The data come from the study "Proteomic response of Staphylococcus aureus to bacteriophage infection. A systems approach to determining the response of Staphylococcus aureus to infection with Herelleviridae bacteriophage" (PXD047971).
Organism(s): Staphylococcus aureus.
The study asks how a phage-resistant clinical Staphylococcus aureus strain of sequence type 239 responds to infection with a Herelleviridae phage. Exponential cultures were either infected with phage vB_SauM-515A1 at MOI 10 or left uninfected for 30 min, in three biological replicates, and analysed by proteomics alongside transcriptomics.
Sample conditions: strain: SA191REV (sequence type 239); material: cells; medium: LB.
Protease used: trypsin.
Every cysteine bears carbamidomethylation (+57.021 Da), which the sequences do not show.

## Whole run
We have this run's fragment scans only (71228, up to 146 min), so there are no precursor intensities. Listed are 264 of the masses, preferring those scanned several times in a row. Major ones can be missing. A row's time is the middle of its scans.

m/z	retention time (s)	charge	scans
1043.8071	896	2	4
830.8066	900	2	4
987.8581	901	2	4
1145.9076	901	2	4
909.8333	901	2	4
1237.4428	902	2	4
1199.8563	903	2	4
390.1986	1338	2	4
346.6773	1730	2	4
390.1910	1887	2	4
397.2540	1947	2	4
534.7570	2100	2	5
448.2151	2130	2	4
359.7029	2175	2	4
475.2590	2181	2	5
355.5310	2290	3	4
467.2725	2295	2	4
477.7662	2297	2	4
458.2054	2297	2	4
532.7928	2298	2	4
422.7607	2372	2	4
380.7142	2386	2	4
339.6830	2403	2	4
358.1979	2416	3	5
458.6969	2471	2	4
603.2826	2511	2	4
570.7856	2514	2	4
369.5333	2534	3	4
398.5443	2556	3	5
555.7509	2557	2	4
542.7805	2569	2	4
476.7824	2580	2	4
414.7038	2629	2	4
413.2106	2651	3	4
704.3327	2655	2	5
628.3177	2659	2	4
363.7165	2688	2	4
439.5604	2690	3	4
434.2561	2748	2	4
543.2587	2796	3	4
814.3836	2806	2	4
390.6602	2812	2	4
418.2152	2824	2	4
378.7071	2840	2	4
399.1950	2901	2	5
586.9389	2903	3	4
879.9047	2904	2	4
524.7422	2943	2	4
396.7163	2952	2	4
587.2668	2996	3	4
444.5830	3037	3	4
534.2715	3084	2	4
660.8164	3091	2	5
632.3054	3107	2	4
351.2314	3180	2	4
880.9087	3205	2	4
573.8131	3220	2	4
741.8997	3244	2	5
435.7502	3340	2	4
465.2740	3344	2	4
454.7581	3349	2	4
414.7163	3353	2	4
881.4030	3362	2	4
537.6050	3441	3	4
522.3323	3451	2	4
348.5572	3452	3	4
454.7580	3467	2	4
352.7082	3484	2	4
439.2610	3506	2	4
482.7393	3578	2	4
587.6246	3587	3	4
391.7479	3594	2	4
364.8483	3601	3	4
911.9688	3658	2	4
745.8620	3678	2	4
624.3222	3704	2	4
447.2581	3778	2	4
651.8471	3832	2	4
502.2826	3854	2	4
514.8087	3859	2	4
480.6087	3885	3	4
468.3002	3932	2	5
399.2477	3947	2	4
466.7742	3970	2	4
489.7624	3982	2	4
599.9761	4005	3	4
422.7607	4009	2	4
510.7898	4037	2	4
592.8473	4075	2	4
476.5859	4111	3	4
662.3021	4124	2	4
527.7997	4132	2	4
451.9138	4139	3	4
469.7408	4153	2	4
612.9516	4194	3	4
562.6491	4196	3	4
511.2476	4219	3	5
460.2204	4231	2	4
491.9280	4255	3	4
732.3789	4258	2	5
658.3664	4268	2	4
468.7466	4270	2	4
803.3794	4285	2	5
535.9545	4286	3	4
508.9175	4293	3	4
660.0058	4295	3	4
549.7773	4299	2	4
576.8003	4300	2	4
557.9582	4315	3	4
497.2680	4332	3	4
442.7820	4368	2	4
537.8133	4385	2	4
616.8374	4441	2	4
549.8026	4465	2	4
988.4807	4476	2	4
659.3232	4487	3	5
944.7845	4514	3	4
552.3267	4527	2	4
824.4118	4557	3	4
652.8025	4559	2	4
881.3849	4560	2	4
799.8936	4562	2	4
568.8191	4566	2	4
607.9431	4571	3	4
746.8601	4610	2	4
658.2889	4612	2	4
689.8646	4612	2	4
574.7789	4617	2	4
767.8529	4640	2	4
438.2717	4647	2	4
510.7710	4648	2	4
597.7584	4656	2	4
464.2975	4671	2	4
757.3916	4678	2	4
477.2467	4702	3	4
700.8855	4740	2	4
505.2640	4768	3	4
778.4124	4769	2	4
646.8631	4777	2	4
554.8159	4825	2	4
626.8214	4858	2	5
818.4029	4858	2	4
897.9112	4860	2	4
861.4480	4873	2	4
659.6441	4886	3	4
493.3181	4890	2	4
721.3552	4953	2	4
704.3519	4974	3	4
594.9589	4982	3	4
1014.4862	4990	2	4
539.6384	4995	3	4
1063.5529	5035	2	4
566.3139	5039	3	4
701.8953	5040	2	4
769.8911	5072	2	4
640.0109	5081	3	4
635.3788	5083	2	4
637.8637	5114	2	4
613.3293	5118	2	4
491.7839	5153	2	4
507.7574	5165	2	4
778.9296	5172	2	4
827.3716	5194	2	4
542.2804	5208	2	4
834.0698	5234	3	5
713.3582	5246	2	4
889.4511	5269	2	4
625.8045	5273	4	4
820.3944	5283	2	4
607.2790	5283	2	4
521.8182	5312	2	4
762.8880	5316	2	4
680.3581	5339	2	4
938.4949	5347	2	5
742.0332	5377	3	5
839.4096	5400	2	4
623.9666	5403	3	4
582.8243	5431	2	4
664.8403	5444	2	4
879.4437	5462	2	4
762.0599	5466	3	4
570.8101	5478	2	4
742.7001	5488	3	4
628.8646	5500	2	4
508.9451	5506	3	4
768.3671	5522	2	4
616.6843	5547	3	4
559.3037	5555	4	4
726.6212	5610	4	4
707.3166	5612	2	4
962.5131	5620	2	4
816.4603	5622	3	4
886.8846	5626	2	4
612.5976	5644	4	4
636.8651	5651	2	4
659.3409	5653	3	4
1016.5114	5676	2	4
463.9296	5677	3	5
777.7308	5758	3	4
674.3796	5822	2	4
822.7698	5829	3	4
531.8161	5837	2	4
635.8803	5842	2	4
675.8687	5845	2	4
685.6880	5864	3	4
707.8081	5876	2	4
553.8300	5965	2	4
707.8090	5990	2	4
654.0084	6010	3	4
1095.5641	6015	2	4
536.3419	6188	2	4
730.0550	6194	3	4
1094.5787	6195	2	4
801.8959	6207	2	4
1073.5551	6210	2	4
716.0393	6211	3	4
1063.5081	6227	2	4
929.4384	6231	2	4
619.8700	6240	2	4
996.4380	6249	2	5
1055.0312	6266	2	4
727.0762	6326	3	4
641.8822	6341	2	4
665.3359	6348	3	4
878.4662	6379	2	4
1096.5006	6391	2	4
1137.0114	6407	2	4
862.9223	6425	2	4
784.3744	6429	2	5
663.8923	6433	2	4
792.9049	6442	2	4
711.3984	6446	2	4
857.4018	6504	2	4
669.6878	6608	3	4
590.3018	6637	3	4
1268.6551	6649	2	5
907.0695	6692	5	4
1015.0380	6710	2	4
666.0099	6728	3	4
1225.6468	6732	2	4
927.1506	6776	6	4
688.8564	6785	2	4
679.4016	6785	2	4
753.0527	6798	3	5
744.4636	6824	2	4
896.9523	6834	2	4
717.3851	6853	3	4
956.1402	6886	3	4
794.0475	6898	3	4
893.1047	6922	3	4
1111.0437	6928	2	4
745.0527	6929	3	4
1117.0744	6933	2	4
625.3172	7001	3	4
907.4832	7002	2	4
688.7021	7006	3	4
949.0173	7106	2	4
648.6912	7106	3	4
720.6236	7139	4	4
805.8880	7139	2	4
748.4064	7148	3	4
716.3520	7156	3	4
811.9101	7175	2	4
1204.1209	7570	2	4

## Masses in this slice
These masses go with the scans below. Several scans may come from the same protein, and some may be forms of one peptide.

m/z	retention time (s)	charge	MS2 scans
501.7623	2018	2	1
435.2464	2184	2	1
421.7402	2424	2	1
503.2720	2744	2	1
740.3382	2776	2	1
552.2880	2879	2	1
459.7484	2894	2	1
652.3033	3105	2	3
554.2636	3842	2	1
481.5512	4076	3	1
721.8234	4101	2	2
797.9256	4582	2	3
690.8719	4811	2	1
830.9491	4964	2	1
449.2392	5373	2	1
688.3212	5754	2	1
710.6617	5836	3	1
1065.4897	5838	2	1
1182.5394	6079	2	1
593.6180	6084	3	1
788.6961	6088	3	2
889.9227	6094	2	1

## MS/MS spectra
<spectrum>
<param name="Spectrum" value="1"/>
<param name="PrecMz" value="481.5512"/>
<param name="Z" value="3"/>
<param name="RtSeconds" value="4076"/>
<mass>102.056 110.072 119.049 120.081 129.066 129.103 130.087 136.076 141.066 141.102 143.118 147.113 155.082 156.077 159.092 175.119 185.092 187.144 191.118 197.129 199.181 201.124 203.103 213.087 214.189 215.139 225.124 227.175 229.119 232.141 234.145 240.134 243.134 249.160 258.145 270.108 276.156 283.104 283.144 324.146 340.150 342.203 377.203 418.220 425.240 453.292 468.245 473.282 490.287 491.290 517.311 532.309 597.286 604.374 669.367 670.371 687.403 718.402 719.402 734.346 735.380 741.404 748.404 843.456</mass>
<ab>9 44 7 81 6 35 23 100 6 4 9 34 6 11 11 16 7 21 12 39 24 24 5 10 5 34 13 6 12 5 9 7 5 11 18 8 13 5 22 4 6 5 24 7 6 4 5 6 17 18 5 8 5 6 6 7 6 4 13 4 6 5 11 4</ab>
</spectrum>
Peak annotations: [(147.113, "y(1)"), (234.145, "y(2)"), (468.245, "y(4)"), (597.286, "y(5)"), (734.346, "y(6)"), (129.103, "y(1)-H2O"), (130.087, "y(1)-NH3"), (283.144, "a(2)"), (102.056, "immonium E"), (110.072, "immonium H"), (120.081, "immonium F"), (136.076, "immonium Y"), (159.092, "immonium W")]
Candidate: YFPDWHEAYSK
Probability correct: 0.99
Lower-ranked matches: none
From: 4-hydroxybenzoyl-CoA thioesterase family active site protein (E1948_06720, A0A518QCL3)

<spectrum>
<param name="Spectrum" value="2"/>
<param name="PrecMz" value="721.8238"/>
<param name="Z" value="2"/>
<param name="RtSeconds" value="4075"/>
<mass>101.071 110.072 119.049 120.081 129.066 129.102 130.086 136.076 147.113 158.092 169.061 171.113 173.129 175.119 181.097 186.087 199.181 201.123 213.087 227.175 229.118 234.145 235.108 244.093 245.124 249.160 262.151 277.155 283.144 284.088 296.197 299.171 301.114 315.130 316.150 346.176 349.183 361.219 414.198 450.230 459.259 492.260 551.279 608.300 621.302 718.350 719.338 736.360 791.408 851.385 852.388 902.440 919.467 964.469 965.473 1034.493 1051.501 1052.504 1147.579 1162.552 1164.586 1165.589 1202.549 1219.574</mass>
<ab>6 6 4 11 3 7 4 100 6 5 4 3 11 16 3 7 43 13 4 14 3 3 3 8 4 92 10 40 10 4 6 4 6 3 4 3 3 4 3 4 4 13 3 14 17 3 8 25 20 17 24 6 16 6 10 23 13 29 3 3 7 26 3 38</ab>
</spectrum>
Peak annotations: [(147.113, "y(1)"), (234.145, "y(2)"), (129.102, "y(1)-H2O"), (130.086, "y(1)-NH3"), (450.230, "y(4)-H2O"), (283.144, "a(2)"), (110.072, "immonium H"), (120.081, "immonium F"), (136.076, "immonium Y")]
Candidate: YFPDWHEAYSK
Probability correct: 0.45
Lower-ranked matches: none
From: 4-hydroxybenzoyl-CoA thioesterase family active site protein (E1948_06720, A0A518QCL3), if the peptide is right
Likely co-fragmented peptide: YILSIDQGTTSSR (2+), giving y(1) 175.119, y(2) 262.151, b(2) 277.155, y(3) 349.183, y(5) 551.279, y(6) 608.300, y(7) 736.360, y(8) 851.385, y(9) 964.469, y(10) 1051.501, y(11) 1164.586

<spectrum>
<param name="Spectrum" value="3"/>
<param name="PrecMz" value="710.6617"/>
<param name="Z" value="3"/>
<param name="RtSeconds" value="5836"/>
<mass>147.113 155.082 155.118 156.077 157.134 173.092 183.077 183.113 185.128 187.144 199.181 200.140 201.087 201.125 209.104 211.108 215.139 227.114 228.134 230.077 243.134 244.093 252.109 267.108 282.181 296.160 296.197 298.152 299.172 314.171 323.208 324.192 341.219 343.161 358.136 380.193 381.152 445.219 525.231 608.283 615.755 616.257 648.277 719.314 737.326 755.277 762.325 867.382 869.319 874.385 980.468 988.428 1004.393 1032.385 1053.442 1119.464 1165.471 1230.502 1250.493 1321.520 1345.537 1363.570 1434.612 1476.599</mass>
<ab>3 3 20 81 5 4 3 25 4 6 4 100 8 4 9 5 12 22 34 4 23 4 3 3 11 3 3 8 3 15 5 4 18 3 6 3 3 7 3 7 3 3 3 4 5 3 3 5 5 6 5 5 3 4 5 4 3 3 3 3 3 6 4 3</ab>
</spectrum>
Peak annotations: [(156.077, "y(1)"), (227.114, "y(2)"), (298.152, "y(3)"), (445.219, "y(4)"), (608.283, "y(5)"), (737.326, "y(6)"), (874.385, "y(7)"), (988.428, "y(8)"), (1119.464, "y(9)"), (1476.599, "y(12)"), (228.134, "b(2)"), (341.219, "b(3)"), (209.104, "y(2)-H2O"), (719.314, "y(6)-H2O"), (1230.502, "y(10)-NH3"), (615.755, "y(10)-NH3 2+"), (1345.537, "y(11)-NH3"), (211.108, "b(2)-NH3"), (323.208, "b(3)-H2O"), (324.192, "b(3)-NH3"), (200.140, "a(2)"), (157.134, "internal AL-CO"), (173.092, "internal EA-CO"), (183.077, "internal EA-H2O"), (185.128, "internal AL"), (201.087, "internal EA"), (215.139, "internal LE-CO"), (230.077, "internal ND"), (243.134, "internal LE"), (244.093, "internal DQ"), (252.109, "internal NH"), (267.108, "internal HE"), (296.160, "internal LEA-H2O"), (299.172, "internal ALN"), (314.171, "internal LEA"), (343.161, "internal LND"), (358.136, "internal NDQ"), (381.152, "internal NHE"), (616.257, "y(10)-NH3 2+ M+1")]
Candidate: NLLEALNDQMNHEYFAAH
Probability correct: 0.99
Lower-ranked matches: none
From: Bacterial non-heme ferritin (ftnA, Q99SZ3)

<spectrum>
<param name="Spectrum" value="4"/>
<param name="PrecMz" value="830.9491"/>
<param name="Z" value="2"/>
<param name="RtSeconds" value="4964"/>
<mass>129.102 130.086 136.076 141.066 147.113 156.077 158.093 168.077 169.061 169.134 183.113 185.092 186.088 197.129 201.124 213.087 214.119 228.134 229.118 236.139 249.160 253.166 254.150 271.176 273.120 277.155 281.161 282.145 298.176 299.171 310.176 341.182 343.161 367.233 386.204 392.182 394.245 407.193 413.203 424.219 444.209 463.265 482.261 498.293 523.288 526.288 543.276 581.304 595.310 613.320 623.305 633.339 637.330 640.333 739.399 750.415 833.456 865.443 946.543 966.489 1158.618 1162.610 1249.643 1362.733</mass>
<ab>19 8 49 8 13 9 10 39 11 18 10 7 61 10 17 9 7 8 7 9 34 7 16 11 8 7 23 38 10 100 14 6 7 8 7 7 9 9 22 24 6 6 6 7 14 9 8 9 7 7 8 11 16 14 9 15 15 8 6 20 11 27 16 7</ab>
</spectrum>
Peak annotations: [(147.113, "y(1)"), (310.176, "y(2)"), (424.219, "y(3)"), (523.288, "y(4)"), (637.330, "y(5)"), (750.415, "y(6)"), (865.443, "y(7)"), (966.489, "y(8)"), (1162.610, "y(10)"), (1249.643, "y(11)"), (1362.733, "y(12)"), (186.088, "b(2)"), (299.171, "b(3)"), (129.102, "y(1)-H2O"), (130.086, "y(1)-NH3"), (407.193, "y(3)-NH3"), (168.077, "b(2)-H2O"), (169.061, "b(2)-NH3"), (281.161, "b(3)-H2O"), (282.145, "b(3)-NH3"), (394.245, "b(4)-H2O"), (482.261, "b(5)-NH3"), (158.093, "a(2)"), (271.176, "a(3)"), (169.134, "internal PV-CO"), (183.113, "internal IS-H2O"), (185.092, "internal SP"), (197.129, "internal PV"), (201.124, "internal IS"), (214.119, "internal NV"), (228.134, "internal LN"), (229.118, "internal DL"), (298.176, "internal ISP"), (343.161, "internal DLN"), (413.203, "internal PVTD"), (444.209, "internal TDLN"), (526.288, "internal PVTDL"), (640.333, "internal PVTDLN"), (136.076, "immonium Y")]
Candidate: QGIISPVTDLNVNYK
Probability correct: 0.99
Lower-ranked matches: none
From: 4-hydroxybenzoyl-CoA thioesterase family active site protein (E1948_06720, A0A518QCL3)

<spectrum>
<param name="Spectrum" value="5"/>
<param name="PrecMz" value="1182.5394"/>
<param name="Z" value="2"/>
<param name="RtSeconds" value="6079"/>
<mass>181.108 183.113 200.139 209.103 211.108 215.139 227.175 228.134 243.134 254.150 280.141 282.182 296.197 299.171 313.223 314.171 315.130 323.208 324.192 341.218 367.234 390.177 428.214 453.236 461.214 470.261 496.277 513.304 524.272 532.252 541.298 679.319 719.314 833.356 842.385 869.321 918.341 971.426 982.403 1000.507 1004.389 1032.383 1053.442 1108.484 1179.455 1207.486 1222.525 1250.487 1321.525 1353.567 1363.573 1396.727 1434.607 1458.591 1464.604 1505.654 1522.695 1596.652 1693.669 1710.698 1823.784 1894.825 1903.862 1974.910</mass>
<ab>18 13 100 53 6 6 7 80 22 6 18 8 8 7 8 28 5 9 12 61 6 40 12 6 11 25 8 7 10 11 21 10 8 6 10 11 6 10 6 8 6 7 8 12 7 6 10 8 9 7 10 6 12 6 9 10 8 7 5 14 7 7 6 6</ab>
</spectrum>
Compared with scan 3, the neutral mass is about 234.10 Da heavier. Shared peaks include that scan's b(2) and b(3). Shifted by that mass: scan 3's y(1) to 390.177 (y(3) here), y(2) to 461.214 (y(4) here), y(3) to 532.252 (y(5) here), y(4) to 679.319 (y(6) here), y(5) to 842.385 (y(7) here).
Peak annotations: [(390.177, "y(3)"), (461.214, "y(4)"), (532.252, "y(5)"), (679.319, "y(6)"), (842.385, "y(7)"), (971.426, "y(8)"), (1108.484, "y(9)"), (1222.525, "y(10)"), (1353.567, "y(11)"), (1596.652, "y(13)"), (1710.698, "y(14)"), (1823.784, "y(15)"), (1894.825, "y(16)"), (228.134, "b(2)"), (341.218, "b(3)"), (470.261, "b(4)"), (541.298, "b(5)"), (1522.695, "b(13)"), (1903.862, "b(16)"), (1974.910, "b(17)"), (1464.604, "y(12)-NH3"), (1693.669, "y(14)-NH3"), (211.108, "b(2)-NH3"), (323.208, "b(3)-H2O"), (324.192, "b(3)-NH3"), (453.236, "b(4)-NH3"), (524.272, "b(5)-NH3"), (200.139, "a(2)"), (313.223, "a(3)"), (513.304, "a(5)"), (181.108, "internal AH-CO"), (209.103, "internal AH"), (215.139, "internal LE-CO"), (227.175, "internal LL"), (243.134, "internal LE"), (280.141, "internal AAH"), (299.171, "internal ALN"), (314.171, "internal LEA"), (428.214, "internal EALN")]
Candidate: NLLEALNDQMNHEYFAAHAY
Probability correct: 0.99
Lower-ranked matches: none
From: Bacterial non-heme ferritin (ftnA, Q99SZ3)

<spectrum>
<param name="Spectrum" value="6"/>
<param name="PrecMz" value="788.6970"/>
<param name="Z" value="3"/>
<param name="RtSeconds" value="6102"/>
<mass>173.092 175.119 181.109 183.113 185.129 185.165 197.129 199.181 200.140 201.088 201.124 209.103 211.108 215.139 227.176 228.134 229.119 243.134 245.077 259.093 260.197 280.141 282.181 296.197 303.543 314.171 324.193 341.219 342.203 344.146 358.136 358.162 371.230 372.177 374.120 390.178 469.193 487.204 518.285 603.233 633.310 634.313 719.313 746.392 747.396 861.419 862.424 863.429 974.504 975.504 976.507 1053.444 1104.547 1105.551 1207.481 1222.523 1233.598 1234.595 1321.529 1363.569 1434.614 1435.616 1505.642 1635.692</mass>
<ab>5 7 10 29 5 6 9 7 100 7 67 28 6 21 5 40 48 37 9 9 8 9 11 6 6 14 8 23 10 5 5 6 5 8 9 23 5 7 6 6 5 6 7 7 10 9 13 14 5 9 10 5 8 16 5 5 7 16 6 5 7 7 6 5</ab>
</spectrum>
The same neutral mass as scan 5, at another charge and at about the same time. Recurring here: scan 5's b(2), b(3), y(3) and y(10).
Peak annotations: [(390.178, "y(3)"), (1222.523, "y(10)"), (228.134, "b(2)"), (341.219, "b(3)"), (211.108, "b(2)-NH3"), (324.193, "b(3)-NH3"), (1505.642, "b(13)-NH3"), (200.140, "a(2)"), (280.141, "internal AAH"), (314.171, "internal LEA"), (358.136, "internal NDQ")]
Candidate: NLLEALNDQMNHEYFAAHAY
Probability correct: 0.60
Lower-ranked matches: none
From: Bacterial non-heme ferritin (ftnA, Q99SZ3), if the peptide is right

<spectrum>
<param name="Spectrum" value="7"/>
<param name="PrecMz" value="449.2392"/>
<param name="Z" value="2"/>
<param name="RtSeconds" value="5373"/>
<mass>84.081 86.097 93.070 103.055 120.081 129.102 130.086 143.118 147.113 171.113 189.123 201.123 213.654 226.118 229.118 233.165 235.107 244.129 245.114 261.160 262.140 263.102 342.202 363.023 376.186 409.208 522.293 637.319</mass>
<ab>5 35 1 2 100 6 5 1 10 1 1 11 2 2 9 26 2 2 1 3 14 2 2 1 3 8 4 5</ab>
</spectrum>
Peak annotations: [(147.113, "y(1)"), (262.140, "y(2)"), (409.208, "y(3)"), (522.293, "y(4)"), (637.319, "y(5)"), (261.160, "b(2)"), (376.186, "b(3)"), (129.102, "y(1)-H2O"), (130.086, "y(1)-NH3"), (244.129, "y(2)-H2O"), (245.114, "y(2)-NH3"), (233.165, "a(2)"), (201.123, "internal LD-CO"), (229.118, "internal LD"), (235.107, "internal FD-CO"), (263.102, "internal FD"), (342.202, "internal LDL"), (84.081, "immonium K-NH3"), (86.097, "immonium L/I"), (120.081, "immonium F")]
Candidate: FLDLFDK
Probability correct: 0.99
Lower-ranked matches: none
From: Phosphoribosylformylglycinamidine synthase subunit PurL (purL, P65900)

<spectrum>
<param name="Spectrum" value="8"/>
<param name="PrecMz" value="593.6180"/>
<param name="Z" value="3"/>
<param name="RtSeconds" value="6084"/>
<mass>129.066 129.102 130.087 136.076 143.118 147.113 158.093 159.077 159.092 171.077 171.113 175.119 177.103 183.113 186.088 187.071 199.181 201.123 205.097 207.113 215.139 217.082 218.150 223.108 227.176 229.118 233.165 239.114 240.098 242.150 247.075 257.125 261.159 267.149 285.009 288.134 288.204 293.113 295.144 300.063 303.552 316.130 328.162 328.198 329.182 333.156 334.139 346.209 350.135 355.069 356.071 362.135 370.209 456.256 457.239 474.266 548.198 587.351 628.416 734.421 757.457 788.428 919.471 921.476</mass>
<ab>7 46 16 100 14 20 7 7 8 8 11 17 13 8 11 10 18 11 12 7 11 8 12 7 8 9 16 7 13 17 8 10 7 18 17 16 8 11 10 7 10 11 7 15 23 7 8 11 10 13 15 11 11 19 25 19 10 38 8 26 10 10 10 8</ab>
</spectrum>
Peak annotations: [(147.113, "y(1)"), (218.150, "y(2)"), (346.209, "y(3)"), (474.266, "y(4)"), (587.351, "y(5)"), (734.421, "y(6)"), (217.082, "b(2)"), (129.102, "y(1)-H2O"), (130.087, "y(1)-NH3"), (201.123, "y(2)-NH3"), (328.198, "y(3)-H2O"), (329.182, "y(3)-NH3"), (456.256, "y(4)-H2O"), (457.239, "y(4)-NH3"), (362.135, "b(3)-H2O"), (548.198, "b(5)-H2O"), (316.130, "internal EGF-H2O"), (328.162, "internal QQA"), (333.156, "internal FAN"), (334.139, "internal EGF"), (350.135, "internal YEG"), (370.209, "internal IQQ"), (136.076, "immonium Y")]
Candidate: ESYEGFANFFIQQAK
Probability correct: 0.99
Lower-ranked matches: none
From: Bacterial non-heme ferritin (ftnA, Q99SZ3)

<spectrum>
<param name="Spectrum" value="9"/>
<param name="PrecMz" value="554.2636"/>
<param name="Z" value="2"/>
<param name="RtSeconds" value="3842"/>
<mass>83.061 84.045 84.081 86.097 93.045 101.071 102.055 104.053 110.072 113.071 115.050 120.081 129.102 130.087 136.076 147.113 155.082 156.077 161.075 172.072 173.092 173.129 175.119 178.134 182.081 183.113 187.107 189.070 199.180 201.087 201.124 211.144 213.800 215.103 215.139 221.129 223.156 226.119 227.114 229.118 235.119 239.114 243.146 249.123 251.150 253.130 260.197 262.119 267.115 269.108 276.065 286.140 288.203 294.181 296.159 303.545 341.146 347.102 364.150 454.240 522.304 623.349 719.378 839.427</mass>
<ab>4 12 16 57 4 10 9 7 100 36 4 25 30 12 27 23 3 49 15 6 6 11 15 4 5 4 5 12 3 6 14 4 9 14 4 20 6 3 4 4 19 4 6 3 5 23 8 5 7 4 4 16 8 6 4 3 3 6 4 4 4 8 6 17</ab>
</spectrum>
Peak annotations: [(147.113, "y(1)"), (260.197, "y(2)"), (719.378, "y(6)"), (189.070, "b(2)"), (129.102, "y(1)-H2O"), (130.087, "y(1)-NH3"), (161.075, "a(2)"), (84.045, "immonium E-H2O"), (84.081, "immonium K-NH3"), (86.097, "immonium L/I"), (102.055, "immonium E"), (104.053, "immonium M")]
Candidate: GMAEACDILK
Probability correct: 0.90
Lower-ranked matches: none
From: Phosphoribosylformylglycinamidine synthase subunit PurL (purL, P65900)

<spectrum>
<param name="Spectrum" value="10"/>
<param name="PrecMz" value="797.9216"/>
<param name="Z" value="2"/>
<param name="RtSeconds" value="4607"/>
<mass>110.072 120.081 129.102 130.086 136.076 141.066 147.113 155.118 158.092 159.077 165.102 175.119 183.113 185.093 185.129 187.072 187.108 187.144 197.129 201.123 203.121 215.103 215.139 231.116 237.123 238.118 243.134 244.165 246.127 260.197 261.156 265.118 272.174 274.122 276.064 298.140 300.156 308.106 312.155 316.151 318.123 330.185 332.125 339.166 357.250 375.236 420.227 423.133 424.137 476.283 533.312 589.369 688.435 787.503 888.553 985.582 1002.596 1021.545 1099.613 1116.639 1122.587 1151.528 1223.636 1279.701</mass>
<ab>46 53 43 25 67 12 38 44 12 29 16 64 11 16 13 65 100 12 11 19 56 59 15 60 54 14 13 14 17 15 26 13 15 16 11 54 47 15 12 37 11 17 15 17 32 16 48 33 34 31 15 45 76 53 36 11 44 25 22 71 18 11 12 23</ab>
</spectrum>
Peak annotations: [(147.113, "y(1)"), (260.197, "y(2)"), (420.227, "y(3)"), (533.312, "y(4)"), (187.072, "b(2)"), (300.156, "b(3)"), (129.102, "y(1)-H2O"), (130.086, "y(1)-NH3"), (159.077, "a(2)")]
Candidate: GELATTGSTELICIK picked at isotope +2
Probability correct: 0.80
Lower-ranked matches: none
From: 4-hydroxybenzoyl-CoA thioesterase family active site protein (E1948_06720, A0A518QCL3), if the peptide is right

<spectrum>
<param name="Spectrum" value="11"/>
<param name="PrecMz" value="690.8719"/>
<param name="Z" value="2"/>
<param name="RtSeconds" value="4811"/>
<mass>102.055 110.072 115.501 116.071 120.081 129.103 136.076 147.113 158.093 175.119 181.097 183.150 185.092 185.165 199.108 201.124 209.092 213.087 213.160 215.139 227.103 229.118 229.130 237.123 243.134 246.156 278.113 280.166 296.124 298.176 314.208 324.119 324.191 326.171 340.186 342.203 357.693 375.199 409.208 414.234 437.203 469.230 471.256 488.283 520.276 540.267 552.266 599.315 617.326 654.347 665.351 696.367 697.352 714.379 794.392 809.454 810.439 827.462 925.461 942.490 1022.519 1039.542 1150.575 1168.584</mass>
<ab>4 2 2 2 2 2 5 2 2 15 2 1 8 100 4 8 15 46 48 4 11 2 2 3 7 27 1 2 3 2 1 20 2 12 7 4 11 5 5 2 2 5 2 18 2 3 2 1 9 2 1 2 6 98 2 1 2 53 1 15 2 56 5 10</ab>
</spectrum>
Peak annotations: [(175.119, "y(1)"), (246.156, "y(2)"), (375.199, "y(3)"), (488.283, "y(4)"), (617.326, "y(5)"), (714.379, "y(6)"), (357.693, "y(6) 2+"), (827.462, "y(7)"), (414.234, "y(7) 2+"), (942.490, "y(8)"), (1039.542, "y(9)"), (520.276, "y(9) 2+"), (1168.584, "y(10)"), (213.160, "b(2)"), (342.203, "b(3)"), (158.093, "y(1)-NH3"), (229.130, "y(2)-NH3"), (471.256, "y(4)-NH3"), (599.315, "y(5)-H2O"), (696.367, "y(6)-H2O"), (697.352, "y(6)-NH3"), (809.454, "y(7)-H2O"), (810.439, "y(7)-NH3"), (925.461, "y(8)-NH3"), (1022.519, "y(9)-NH3"), (1150.575, "y(10)-H2O"), (324.191, "b(3)-H2O"), (185.165, "a(2)"), (314.208, "a(3)"), (185.092, "internal PD-CO"), (199.108, "internal EP-CO"), (201.124, "internal DL-CO"), (209.092, "internal EP-H2O"), (213.087, "internal PD"), (215.139, "internal IE-CO"), (227.103, "internal EP"), (229.118, "internal DL"), (243.134, "internal IE"), (326.171, "internal PDL"), (340.186, "internal IEP"), (469.230, "internal PELE"), (540.267, "internal PELEA"), (552.266, "internal PDLPE"), (665.351, "internal PDLPEL"), (102.055, "immonium E")]
Candidate: VIEPDLPELEAR
Probability correct: 0.99
Lower-ranked matches: none
From: Thioredoxin (ACR79_02030, W8UWZ2)

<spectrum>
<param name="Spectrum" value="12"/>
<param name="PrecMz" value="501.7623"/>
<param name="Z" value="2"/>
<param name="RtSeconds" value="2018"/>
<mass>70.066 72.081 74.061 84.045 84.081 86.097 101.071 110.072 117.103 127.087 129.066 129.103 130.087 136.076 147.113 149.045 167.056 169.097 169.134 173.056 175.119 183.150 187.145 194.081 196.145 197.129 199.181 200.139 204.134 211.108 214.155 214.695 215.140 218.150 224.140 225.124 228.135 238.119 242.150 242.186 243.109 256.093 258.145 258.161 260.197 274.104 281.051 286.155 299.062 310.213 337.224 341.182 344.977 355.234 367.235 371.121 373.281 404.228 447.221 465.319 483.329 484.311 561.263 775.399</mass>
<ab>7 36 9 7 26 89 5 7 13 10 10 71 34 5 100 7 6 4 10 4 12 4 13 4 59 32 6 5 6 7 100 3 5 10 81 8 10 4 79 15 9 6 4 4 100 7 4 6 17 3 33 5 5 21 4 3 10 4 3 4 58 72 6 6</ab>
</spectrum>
Peak annotations: [(147.113, "y(1)"), (204.134, "y(2)"), (447.221, "y(4)"), (561.263, "y(5)"), (775.399, "y(7)"), (228.135, "b(2)"), (129.103, "y(1)-H2O"), (130.087, "y(1)-NH3"), (211.108, "b(2)-NH3"), (200.139, "a(2)"), (72.081, "immonium V"), (74.061, "immonium T"), (84.045, "immonium E-H2O"), (84.081, "immonium K-NH3"), (86.097, "immonium L/I"), (101.071, "immonium Q")]
Candidate: VQTLNNEGK
Probability correct: 0.60
Lower-ranked matches: none
From: 4-hydroxybenzoyl-CoA thioesterase family active site protein (E1948_06720, A0A518QCL3), if the peptide is right

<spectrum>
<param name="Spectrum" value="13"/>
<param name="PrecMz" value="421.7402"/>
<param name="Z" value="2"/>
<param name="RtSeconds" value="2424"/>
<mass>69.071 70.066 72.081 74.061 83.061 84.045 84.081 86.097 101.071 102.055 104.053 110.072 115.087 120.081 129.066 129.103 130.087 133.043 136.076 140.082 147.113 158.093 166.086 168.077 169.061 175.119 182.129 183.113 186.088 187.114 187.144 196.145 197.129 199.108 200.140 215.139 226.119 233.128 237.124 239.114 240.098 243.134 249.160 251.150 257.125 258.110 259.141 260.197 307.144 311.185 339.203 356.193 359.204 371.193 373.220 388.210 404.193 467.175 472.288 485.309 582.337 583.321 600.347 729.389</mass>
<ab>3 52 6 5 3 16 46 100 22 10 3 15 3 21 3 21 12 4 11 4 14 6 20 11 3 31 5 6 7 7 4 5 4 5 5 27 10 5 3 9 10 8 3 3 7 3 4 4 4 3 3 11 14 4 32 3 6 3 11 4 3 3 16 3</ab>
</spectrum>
Peak annotations: [(175.119, "y(1)"), (373.220, "y(3)"), (472.288, "y(4)"), (600.347, "y(5)"), (729.389, "y(6)"), (243.134, "b(2)"), (371.193, "b(3)"), (158.093, "y(1)-NH3"), (259.141, "y(2)-NH3"), (356.193, "y(3)-NH3"), (582.337, "y(5)-H2O"), (583.321, "y(5)-NH3"), (215.139, "a(2)"), (197.129, "internal VP"), (199.108, "internal PT"), (240.098, "internal EQ-H2O"), (258.110, "internal EQ"), (70.066, "immonium P"), (72.081, "immonium V"), (74.061, "immonium T"), (84.045, "immonium E-H2O"), (86.097, "immonium L/I"), (101.071, "immonium Q"), (102.055, "immonium E")]
Candidate: LEQVPTR
Probability correct: 0.99
Lower-ranked matches: none
From: Phosphoribosylformylglycinamidine synthase subunit PurL (purL, P65900)

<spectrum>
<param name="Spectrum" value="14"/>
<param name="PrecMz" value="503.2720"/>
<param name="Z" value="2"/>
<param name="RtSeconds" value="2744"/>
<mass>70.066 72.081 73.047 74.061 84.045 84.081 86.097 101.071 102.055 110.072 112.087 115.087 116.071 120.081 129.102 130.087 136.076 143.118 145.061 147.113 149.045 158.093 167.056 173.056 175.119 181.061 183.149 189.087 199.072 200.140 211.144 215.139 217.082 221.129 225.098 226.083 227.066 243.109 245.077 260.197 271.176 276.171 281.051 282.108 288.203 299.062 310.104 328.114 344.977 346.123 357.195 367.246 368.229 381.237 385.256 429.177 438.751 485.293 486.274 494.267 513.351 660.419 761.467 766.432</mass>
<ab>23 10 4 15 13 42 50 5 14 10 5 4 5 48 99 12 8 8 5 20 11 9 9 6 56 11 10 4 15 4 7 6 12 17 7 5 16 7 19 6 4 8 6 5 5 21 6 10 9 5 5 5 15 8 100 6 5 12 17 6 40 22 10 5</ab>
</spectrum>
Peak annotations: [(175.119, "y(1)"), (288.203, "y(2)"), (385.256, "y(3)"), (513.351, "y(4)"), (660.419, "y(5)"), (761.467, "y(6)"), (381.237, "y(6) 2+"), (438.751, "y(7) 2+"), (245.077, "b(2)"), (346.123, "b(3)"), (158.093, "y(1)-NH3"), (271.176, "y(2)-NH3"), (367.246, "y(3)-H2O"), (368.229, "y(3)-NH3"), (227.066, "b(2)-H2O"), (328.114, "b(3)-H2O"), (102.055, "a(1)"), (217.082, "a(2)"), (494.267, "p-H2O 2+"), (183.149, "internal PI-CO"), (211.144, "internal PI"), (276.171, "internal FK"), (70.066, "immonium P"), (74.061, "immonium T"), (84.045, "immonium E-H2O"), (84.081, "immonium K-NH3"), (86.097, "immonium L/I"), (112.087, "immonium R-NH3"), (120.081, "immonium F")]
Candidate: EDTFKPIR
Probability correct: 0.99
Lower-ranked matches: none
From: 4-hydroxybenzoyl-CoA thioesterase family active site protein (E1948_06720, A0A518QCL3)

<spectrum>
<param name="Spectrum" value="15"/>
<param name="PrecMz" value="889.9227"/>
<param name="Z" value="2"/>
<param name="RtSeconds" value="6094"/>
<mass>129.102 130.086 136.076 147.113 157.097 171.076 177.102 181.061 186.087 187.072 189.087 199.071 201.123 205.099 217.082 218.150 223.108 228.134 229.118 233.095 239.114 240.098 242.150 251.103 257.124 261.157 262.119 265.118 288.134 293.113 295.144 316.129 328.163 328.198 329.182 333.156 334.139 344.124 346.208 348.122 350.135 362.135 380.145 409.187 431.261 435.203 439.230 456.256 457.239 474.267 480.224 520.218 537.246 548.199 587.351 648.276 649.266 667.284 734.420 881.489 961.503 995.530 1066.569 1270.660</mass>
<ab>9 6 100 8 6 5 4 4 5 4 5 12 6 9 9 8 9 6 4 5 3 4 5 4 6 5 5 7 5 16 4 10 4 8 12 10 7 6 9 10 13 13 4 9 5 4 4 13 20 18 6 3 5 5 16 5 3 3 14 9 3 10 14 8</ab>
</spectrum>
Same neutral mass as scan 8, in a different charge state and at about the same time. Shared peaks include that scan's b(2), y(1), y(2), y(3), y(4), y(5) and y(6).
Peak annotations: [(147.113, "y(1)"), (218.150, "y(2)"), (346.208, "y(3)"), (474.267, "y(4)"), (587.351, "y(5)"), (734.420, "y(6)"), (881.489, "y(7)"), (995.530, "y(8)"), (1066.569, "y(9)"), (1270.660, "y(11)"), (217.082, "b(2)"), (380.145, "b(3)"), (129.102, "y(1)-H2O"), (130.086, "y(1)-NH3"), (201.123, "y(2)-NH3"), (328.198, "y(3)-H2O"), (329.182, "y(3)-NH3"), (456.256, "y(4)-H2O"), (457.239, "y(4)-NH3"), (199.071, "b(2)-H2O"), (362.135, "b(3)-H2O"), (548.199, "b(5)-H2O"), (189.087, "a(2)"), (177.102, "internal GF-CO"), (186.087, "internal AN"), (187.072, "internal EG"), (205.099, "internal GF"), (223.108, "internal SY-CO"), (242.150, "internal IQ"), (251.103, "internal SY"), (257.124, "internal QQ"), (262.119, "internal NF"), (265.118, "internal YE-CO"), (293.113, "internal YE"), (295.144, "internal FF"), (316.129, "internal EGF-H2O"), (328.163, "internal QQA"), (333.156, "internal FAN"), (334.139, "internal EGF"), (350.135, "internal YEG"), (409.187, "internal NFF"), (480.224, "internal FANF"), (136.076, "immonium Y")]
Candidate: ESYEGFANFFIQQAK
Probability correct: 0.99
Lower-ranked matches: none
From: Bacterial non-heme ferritin (ftnA, Q99SZ3)

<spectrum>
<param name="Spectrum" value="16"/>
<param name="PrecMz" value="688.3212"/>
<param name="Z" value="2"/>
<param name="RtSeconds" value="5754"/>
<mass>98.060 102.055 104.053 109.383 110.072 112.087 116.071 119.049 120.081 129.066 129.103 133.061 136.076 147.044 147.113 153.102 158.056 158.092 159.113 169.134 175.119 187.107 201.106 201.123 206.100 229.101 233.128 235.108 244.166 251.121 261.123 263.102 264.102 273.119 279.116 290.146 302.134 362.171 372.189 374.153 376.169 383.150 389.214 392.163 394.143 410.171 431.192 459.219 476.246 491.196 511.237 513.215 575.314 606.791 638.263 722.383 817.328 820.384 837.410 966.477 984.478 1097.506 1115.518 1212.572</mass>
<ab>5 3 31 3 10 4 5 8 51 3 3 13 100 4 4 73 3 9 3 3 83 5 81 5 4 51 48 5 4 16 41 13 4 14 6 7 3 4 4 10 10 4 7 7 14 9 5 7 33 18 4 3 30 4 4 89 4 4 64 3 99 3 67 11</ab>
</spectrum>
Peak annotations: [(175.119, "y(1)"), (290.146, "y(2)"), (389.214, "y(3)"), (476.246, "y(4)"), (575.314, "y(5)"), (722.383, "y(6)"), (837.410, "y(7)"), (984.478, "y(8)"), (1115.518, "y(9)"), (1212.572, "y(10)"), (606.791, "y(10) 2+"), (261.123, "b(2)"), (392.163, "b(3)"), (158.092, "y(1)-NH3"), (273.119, "y(2)-NH3"), (372.189, "y(3)-NH3"), (459.219, "y(4)-NH3"), (820.384, "y(7)-NH3"), (1097.506, "y(9)-H2O"), (374.153, "b(3)-H2O"), (233.128, "a(2)"), (159.113, "internal VS-CO"), (187.107, "internal VS"), (201.106, "internal PM-CO"), (229.101, "internal PM"), (235.108, "internal FD-CO"), (251.121, "internal MF-CO"), (263.102, "internal FD"), (279.116, "internal MF"), (302.134, "internal SVD"), (362.171, "internal DFV"), (376.169, "internal PMF"), (394.143, "internal MFD"), (410.171, "internal FDF"), (491.196, "internal PMFD"), (638.263, "internal PMFDF"), (104.053, "immonium M"), (112.087, "immonium R-NH3"), (120.081, "immonium F"), (136.076, "immonium Y")]
Candidate: YPMFDFVSVDR
Probability correct: 0.99
Lower-ranked matches: none
From: Thioredoxin (ACR79_02030, W8UWZ2)

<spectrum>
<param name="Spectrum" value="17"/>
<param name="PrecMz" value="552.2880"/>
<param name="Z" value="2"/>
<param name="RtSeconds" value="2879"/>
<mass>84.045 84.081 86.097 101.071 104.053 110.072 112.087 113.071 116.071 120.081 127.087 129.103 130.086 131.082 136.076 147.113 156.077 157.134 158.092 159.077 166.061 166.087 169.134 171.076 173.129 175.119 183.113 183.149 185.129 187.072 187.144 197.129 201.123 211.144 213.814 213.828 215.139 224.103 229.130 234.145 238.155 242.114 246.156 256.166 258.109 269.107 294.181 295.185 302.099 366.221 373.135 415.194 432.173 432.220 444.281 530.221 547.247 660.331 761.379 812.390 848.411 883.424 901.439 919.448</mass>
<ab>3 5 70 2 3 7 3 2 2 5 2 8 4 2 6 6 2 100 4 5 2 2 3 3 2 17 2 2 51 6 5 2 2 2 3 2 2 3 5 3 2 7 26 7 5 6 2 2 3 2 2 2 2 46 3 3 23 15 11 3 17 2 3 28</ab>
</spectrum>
Peak annotations: [(175.119, "y(1)"), (246.156, "y(2)"), (432.220, "y(4)"), (547.247, "y(5)"), (660.331, "y(6)"), (761.379, "y(7)"), (848.411, "y(8)"), (919.448, "y(9)"), (185.129, "b(2)"), (256.166, "b(3)"), (158.092, "y(1)-NH3"), (229.130, "y(2)-NH3"), (415.194, "y(4)-NH3"), (530.221, "y(5)-NH3"), (901.439, "y(9)-H2O"), (238.155, "b(3)-H2O"), (157.134, "a(2)"), (131.082, "internal AS-CO"), (159.077, "internal AS"), (187.072, "internal GE"), (187.144, "internal TI-CO"), (197.129, "internal TI-H2O"), (215.139, "internal TI"), (258.109, "internal GEA"), (302.099, "internal DGE"), (373.135, "internal DGEA"), (84.045, "immonium E-H2O"), (86.097, "immonium L/I"), (112.087, "immonium R-NH3")]
Candidate: AIASTIDGEAR
Probability correct: 0.99
Lower-ranked matches: none
From: Phosphoribosylformylglycinamidine synthase subunit PurL (purL, P65900)

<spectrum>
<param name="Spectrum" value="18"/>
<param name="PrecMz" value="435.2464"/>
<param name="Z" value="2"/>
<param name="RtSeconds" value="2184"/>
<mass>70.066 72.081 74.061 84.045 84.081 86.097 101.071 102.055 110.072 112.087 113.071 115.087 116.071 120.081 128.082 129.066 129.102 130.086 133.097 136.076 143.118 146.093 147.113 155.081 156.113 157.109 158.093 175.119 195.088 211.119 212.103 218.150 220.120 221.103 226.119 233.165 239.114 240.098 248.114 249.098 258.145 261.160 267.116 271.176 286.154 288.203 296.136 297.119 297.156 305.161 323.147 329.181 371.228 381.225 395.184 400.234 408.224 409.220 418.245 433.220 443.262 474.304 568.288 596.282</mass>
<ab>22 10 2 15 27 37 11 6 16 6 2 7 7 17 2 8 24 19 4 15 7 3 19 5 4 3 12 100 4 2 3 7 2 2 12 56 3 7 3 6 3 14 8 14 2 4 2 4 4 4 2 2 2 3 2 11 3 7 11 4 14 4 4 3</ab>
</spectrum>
Peak annotations: [(147.113, "y(1)"), (218.150, "y(2)"), (443.262, "y(4)"), (129.102, "y(1)-H2O"), (130.086, "y(1)-NH3"), (329.181, "y(3)-NH3"), (239.114, "b(2)-H2O"), (240.098, "b(2)-NH3"), (296.136, "b(3)-H2O"), (297.119, "b(3)-NH3"), (409.220, "b(4)-H2O"), (101.071, "a(1)"), (286.154, "a(3)"), (297.156, "internal PQA"), (70.066, "immonium P"), (84.045, "immonium Q-NH3"), (84.081, "immonium K-NH3"), (86.097, "immonium L/I")]
Candidate: QQGIPQAK
Probability correct: 0.90
Lower-ranked matches: none
From: 5'-nucleotidase, lipoprotein e(P4) family (D7S40_06905, A0A641A9C1)

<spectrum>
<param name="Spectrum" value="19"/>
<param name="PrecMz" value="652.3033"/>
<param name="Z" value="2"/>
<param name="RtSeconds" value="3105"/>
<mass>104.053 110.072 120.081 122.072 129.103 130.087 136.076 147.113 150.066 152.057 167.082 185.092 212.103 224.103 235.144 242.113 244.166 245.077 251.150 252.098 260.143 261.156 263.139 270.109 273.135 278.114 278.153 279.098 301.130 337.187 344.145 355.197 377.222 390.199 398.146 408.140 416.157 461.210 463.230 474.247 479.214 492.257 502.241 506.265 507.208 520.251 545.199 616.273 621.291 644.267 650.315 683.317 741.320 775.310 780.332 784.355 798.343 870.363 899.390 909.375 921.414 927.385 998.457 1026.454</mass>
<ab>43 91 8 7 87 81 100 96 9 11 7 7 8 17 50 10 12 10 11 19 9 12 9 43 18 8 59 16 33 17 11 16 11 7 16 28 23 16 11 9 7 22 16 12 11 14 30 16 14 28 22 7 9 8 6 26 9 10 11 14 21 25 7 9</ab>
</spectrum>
Peak annotations: [(147.113, "y(1)"), (261.156, "y(3)"), (390.199, "y(4)"), (650.315, "y(6)"), (263.139, "b(2)"), (129.103, "y(1)-H2O"), (130.087, "y(1)-NH3"), (235.144, "a(2)"), (136.076, "immonium Y")]
Candidate: YVYNNPYEGGK
Probability correct: 0.99
Lower-ranked matches: none
From: Phosphoribosylformylglycinamidine synthase subunit PurL (purL, P65900)

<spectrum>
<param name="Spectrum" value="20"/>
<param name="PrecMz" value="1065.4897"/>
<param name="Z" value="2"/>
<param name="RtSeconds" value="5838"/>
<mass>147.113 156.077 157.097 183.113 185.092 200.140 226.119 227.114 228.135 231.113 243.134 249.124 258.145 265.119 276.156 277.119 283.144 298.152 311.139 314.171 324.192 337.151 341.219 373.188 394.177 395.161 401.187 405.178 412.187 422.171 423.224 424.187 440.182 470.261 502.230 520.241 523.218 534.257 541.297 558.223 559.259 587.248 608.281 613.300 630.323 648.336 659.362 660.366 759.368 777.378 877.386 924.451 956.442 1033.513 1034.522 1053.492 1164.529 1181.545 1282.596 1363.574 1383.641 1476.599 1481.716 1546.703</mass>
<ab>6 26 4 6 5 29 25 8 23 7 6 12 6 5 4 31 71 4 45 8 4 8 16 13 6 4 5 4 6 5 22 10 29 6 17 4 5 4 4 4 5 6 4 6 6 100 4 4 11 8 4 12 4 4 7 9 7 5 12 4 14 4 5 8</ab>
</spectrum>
Same neutral mass as scan 3, in a different charge state and at about the same time. The peaks in common include that scan's b(2), b(3), y(1), y(2), y(3), y(5) and y(12).
Peak annotations: [(156.077, "y(1)"), (227.114, "y(2)"), (298.152, "y(3)"), (608.281, "y(5)"), (1476.599, "y(12)"), (228.135, "b(2)"), (341.219, "b(3)"), (470.261, "b(4)"), (541.297, "b(5)"), (324.192, "b(3)-NH3"), (200.140, "a(2)")]
Candidate: NLLEALNDQMNHEYFAAH
Probability correct: 0.99
Lower-ranked matches: none
From: Bacterial non-heme ferritin (ftnA, Q99SZ3)

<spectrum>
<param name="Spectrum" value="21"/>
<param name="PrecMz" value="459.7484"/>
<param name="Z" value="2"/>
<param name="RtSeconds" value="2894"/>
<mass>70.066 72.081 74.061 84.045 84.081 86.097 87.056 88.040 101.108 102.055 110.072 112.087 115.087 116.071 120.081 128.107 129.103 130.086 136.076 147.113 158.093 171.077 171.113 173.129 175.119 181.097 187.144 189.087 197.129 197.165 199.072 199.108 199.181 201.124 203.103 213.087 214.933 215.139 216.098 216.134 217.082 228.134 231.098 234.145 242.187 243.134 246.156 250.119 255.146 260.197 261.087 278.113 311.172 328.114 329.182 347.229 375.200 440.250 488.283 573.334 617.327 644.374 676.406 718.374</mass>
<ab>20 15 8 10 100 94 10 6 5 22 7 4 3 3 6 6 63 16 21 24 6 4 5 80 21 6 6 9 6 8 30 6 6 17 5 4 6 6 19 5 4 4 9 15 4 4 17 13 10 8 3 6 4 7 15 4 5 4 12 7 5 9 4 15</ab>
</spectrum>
Peak annotations: [(175.119, "y(1)"), (246.156, "y(2)"), (375.200, "y(3)"), (488.283, "y(4)"), (617.327, "y(5)"), (718.374, "y(6)"), (201.124, "b(2)"), (158.093, "y(1)-NH3"), (173.129, "a(2)"), (74.061, "immonium T"), (84.045, "immonium E-H2O"), (86.097, "immonium L/I"), (102.055, "immonium E"), (112.087, "immonium R-NH3")]
Candidate: SITEIEAR
Probability correct: 0.90
Lower-ranked matches: none
From: 4-hydroxybenzoyl-CoA thioesterase family active site protein (E1948_06720, A0A518QCL3)

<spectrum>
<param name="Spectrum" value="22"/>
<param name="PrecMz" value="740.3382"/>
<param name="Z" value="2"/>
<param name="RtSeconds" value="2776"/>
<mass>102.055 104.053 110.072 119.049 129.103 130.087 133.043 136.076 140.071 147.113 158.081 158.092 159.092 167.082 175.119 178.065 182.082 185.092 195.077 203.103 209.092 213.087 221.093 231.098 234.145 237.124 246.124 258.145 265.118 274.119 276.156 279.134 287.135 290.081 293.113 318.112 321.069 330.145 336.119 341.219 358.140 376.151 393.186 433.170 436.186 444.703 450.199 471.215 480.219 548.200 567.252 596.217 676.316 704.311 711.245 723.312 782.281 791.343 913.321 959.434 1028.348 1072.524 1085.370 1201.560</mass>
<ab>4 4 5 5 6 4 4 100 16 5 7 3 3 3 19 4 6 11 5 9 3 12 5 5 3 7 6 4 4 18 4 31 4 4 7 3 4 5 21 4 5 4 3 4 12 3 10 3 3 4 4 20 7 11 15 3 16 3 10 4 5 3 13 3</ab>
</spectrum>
Peak annotations: [(182.082, "y(1)"), (279.134, "y(2)"), (567.252, "b(5)"), (704.311, "b(6)"), (444.703, "b(8) 2+"), (959.434, "b(9)"), (480.219, "b(9) 2+"), (1072.524, "b(10)"), (1201.560, "b(11)"), (436.186, "b(8)-NH3 2+"), (471.215, "b(9)-H2O 2+"), (676.316, "a(6)"), (393.186, "internal HPSA"), (102.055, "immonium E"), (110.072, "immonium H"), (136.076, "immonium Y")]
Candidate: VESHNHPSAIEPY
Probability correct: 0.90
Lower-ranked matches: none
From: Phosphoribosylformylglycinamidine synthase subunit PurL (purL, P65900)

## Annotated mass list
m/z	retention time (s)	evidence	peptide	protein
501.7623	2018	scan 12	VQTLNNEGK (uncertain)	4-hydroxybenzoyl-CoA thioesterase family active site protein (A0A518QCL3), if the peptide is right
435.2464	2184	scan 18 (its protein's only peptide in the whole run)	QQGIPQAK	5'-nucleotidase, lipoprotein e(P4) family (A0A641A9C1) (rests on one peptide)
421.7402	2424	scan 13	LEQVPTR	purL
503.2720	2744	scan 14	EDTFKPIR	4-hydroxybenzoyl-CoA thioesterase family active site protein (A0A518QCL3)
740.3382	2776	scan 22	VESHNHPSAIEPY	purL
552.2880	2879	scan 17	AIASTIDGEAR	purL
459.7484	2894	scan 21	SITEIEAR	4-hydroxybenzoyl-CoA thioesterase family active site protein (A0A518QCL3)
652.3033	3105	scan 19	YVYNNPYEGGK	purL
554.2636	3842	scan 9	GMAEACDILK	purL
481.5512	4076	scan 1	YFPDWHEAYSK	4-hydroxybenzoyl-CoA thioesterase family active site protein (A0A518QCL3)
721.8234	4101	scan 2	YFPDWHEAYSK (only a guess)	4-hydroxybenzoyl-CoA thioesterase family active site protein (A0A518QCL3), if the peptide is right
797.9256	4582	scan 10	GELATTGSTELICIK picked at isotope +2 (uncertain)	4-hydroxybenzoyl-CoA thioesterase family active site protein (A0A518QCL3), if the peptide is right
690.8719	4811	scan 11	VIEPDLPELEAR	Thioredoxin (W8UWZ2)
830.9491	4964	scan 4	QGIISPVTDLNVNYK	4-hydroxybenzoyl-CoA thioesterase family active site protein (A0A518QCL3)
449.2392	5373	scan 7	FLDLFDK	purL
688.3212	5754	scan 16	YPMFDFVSVDR	Thioredoxin (W8UWZ2)
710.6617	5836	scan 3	NLLEALNDQMNHEYFAAH	ftnA
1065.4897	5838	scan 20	NLLEALNDQMNHEYFAAH	ftnA
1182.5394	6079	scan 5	NLLEALNDQMNHEYFAAHAY	ftnA
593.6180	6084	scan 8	ESYEGFANFFIQQAK	ftnA
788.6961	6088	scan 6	NLLEALNDQMNHEYFAAHAY (uncertain)	ftnA, if the peptide is right
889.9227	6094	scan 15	ESYEGFANFFIQQAK	ftnA

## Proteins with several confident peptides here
- Scans 1, 4, 14 and 21: 4 peptides of 4-hydroxybenzoyl-CoA thioesterase family active site protein (E1948_06720, A0A518QCL3). These scans cover residues 4-11, 51-65, 114-121 and 125-135 of its 155 residues. Scans 2, 10 and 12 may belong here too.
- Scans 3, 5, 8, 15 and 20: 3 peptides of Bacterial non-heme ferritin (ftnA, Q99SZ3). These scans cover residues 5-24 and 34-48 of its 166 residues. Scan 6 may belong here too.
- Scans 7, 9, 13, 17, 19 and 22: 6 peptides of Phosphoribosylformylglycinamidine synthase subunit PurL (purL, P65900). These scans cover residues 97-109, 298-304, 334-340, 452-473 and 517-526 of its 729 residues.
- Scans 11 and 16: 2 peptides of Thioredoxin (ACR79_02030, W8UWZ2). These scans cover residues 32-54 of its 103 residues.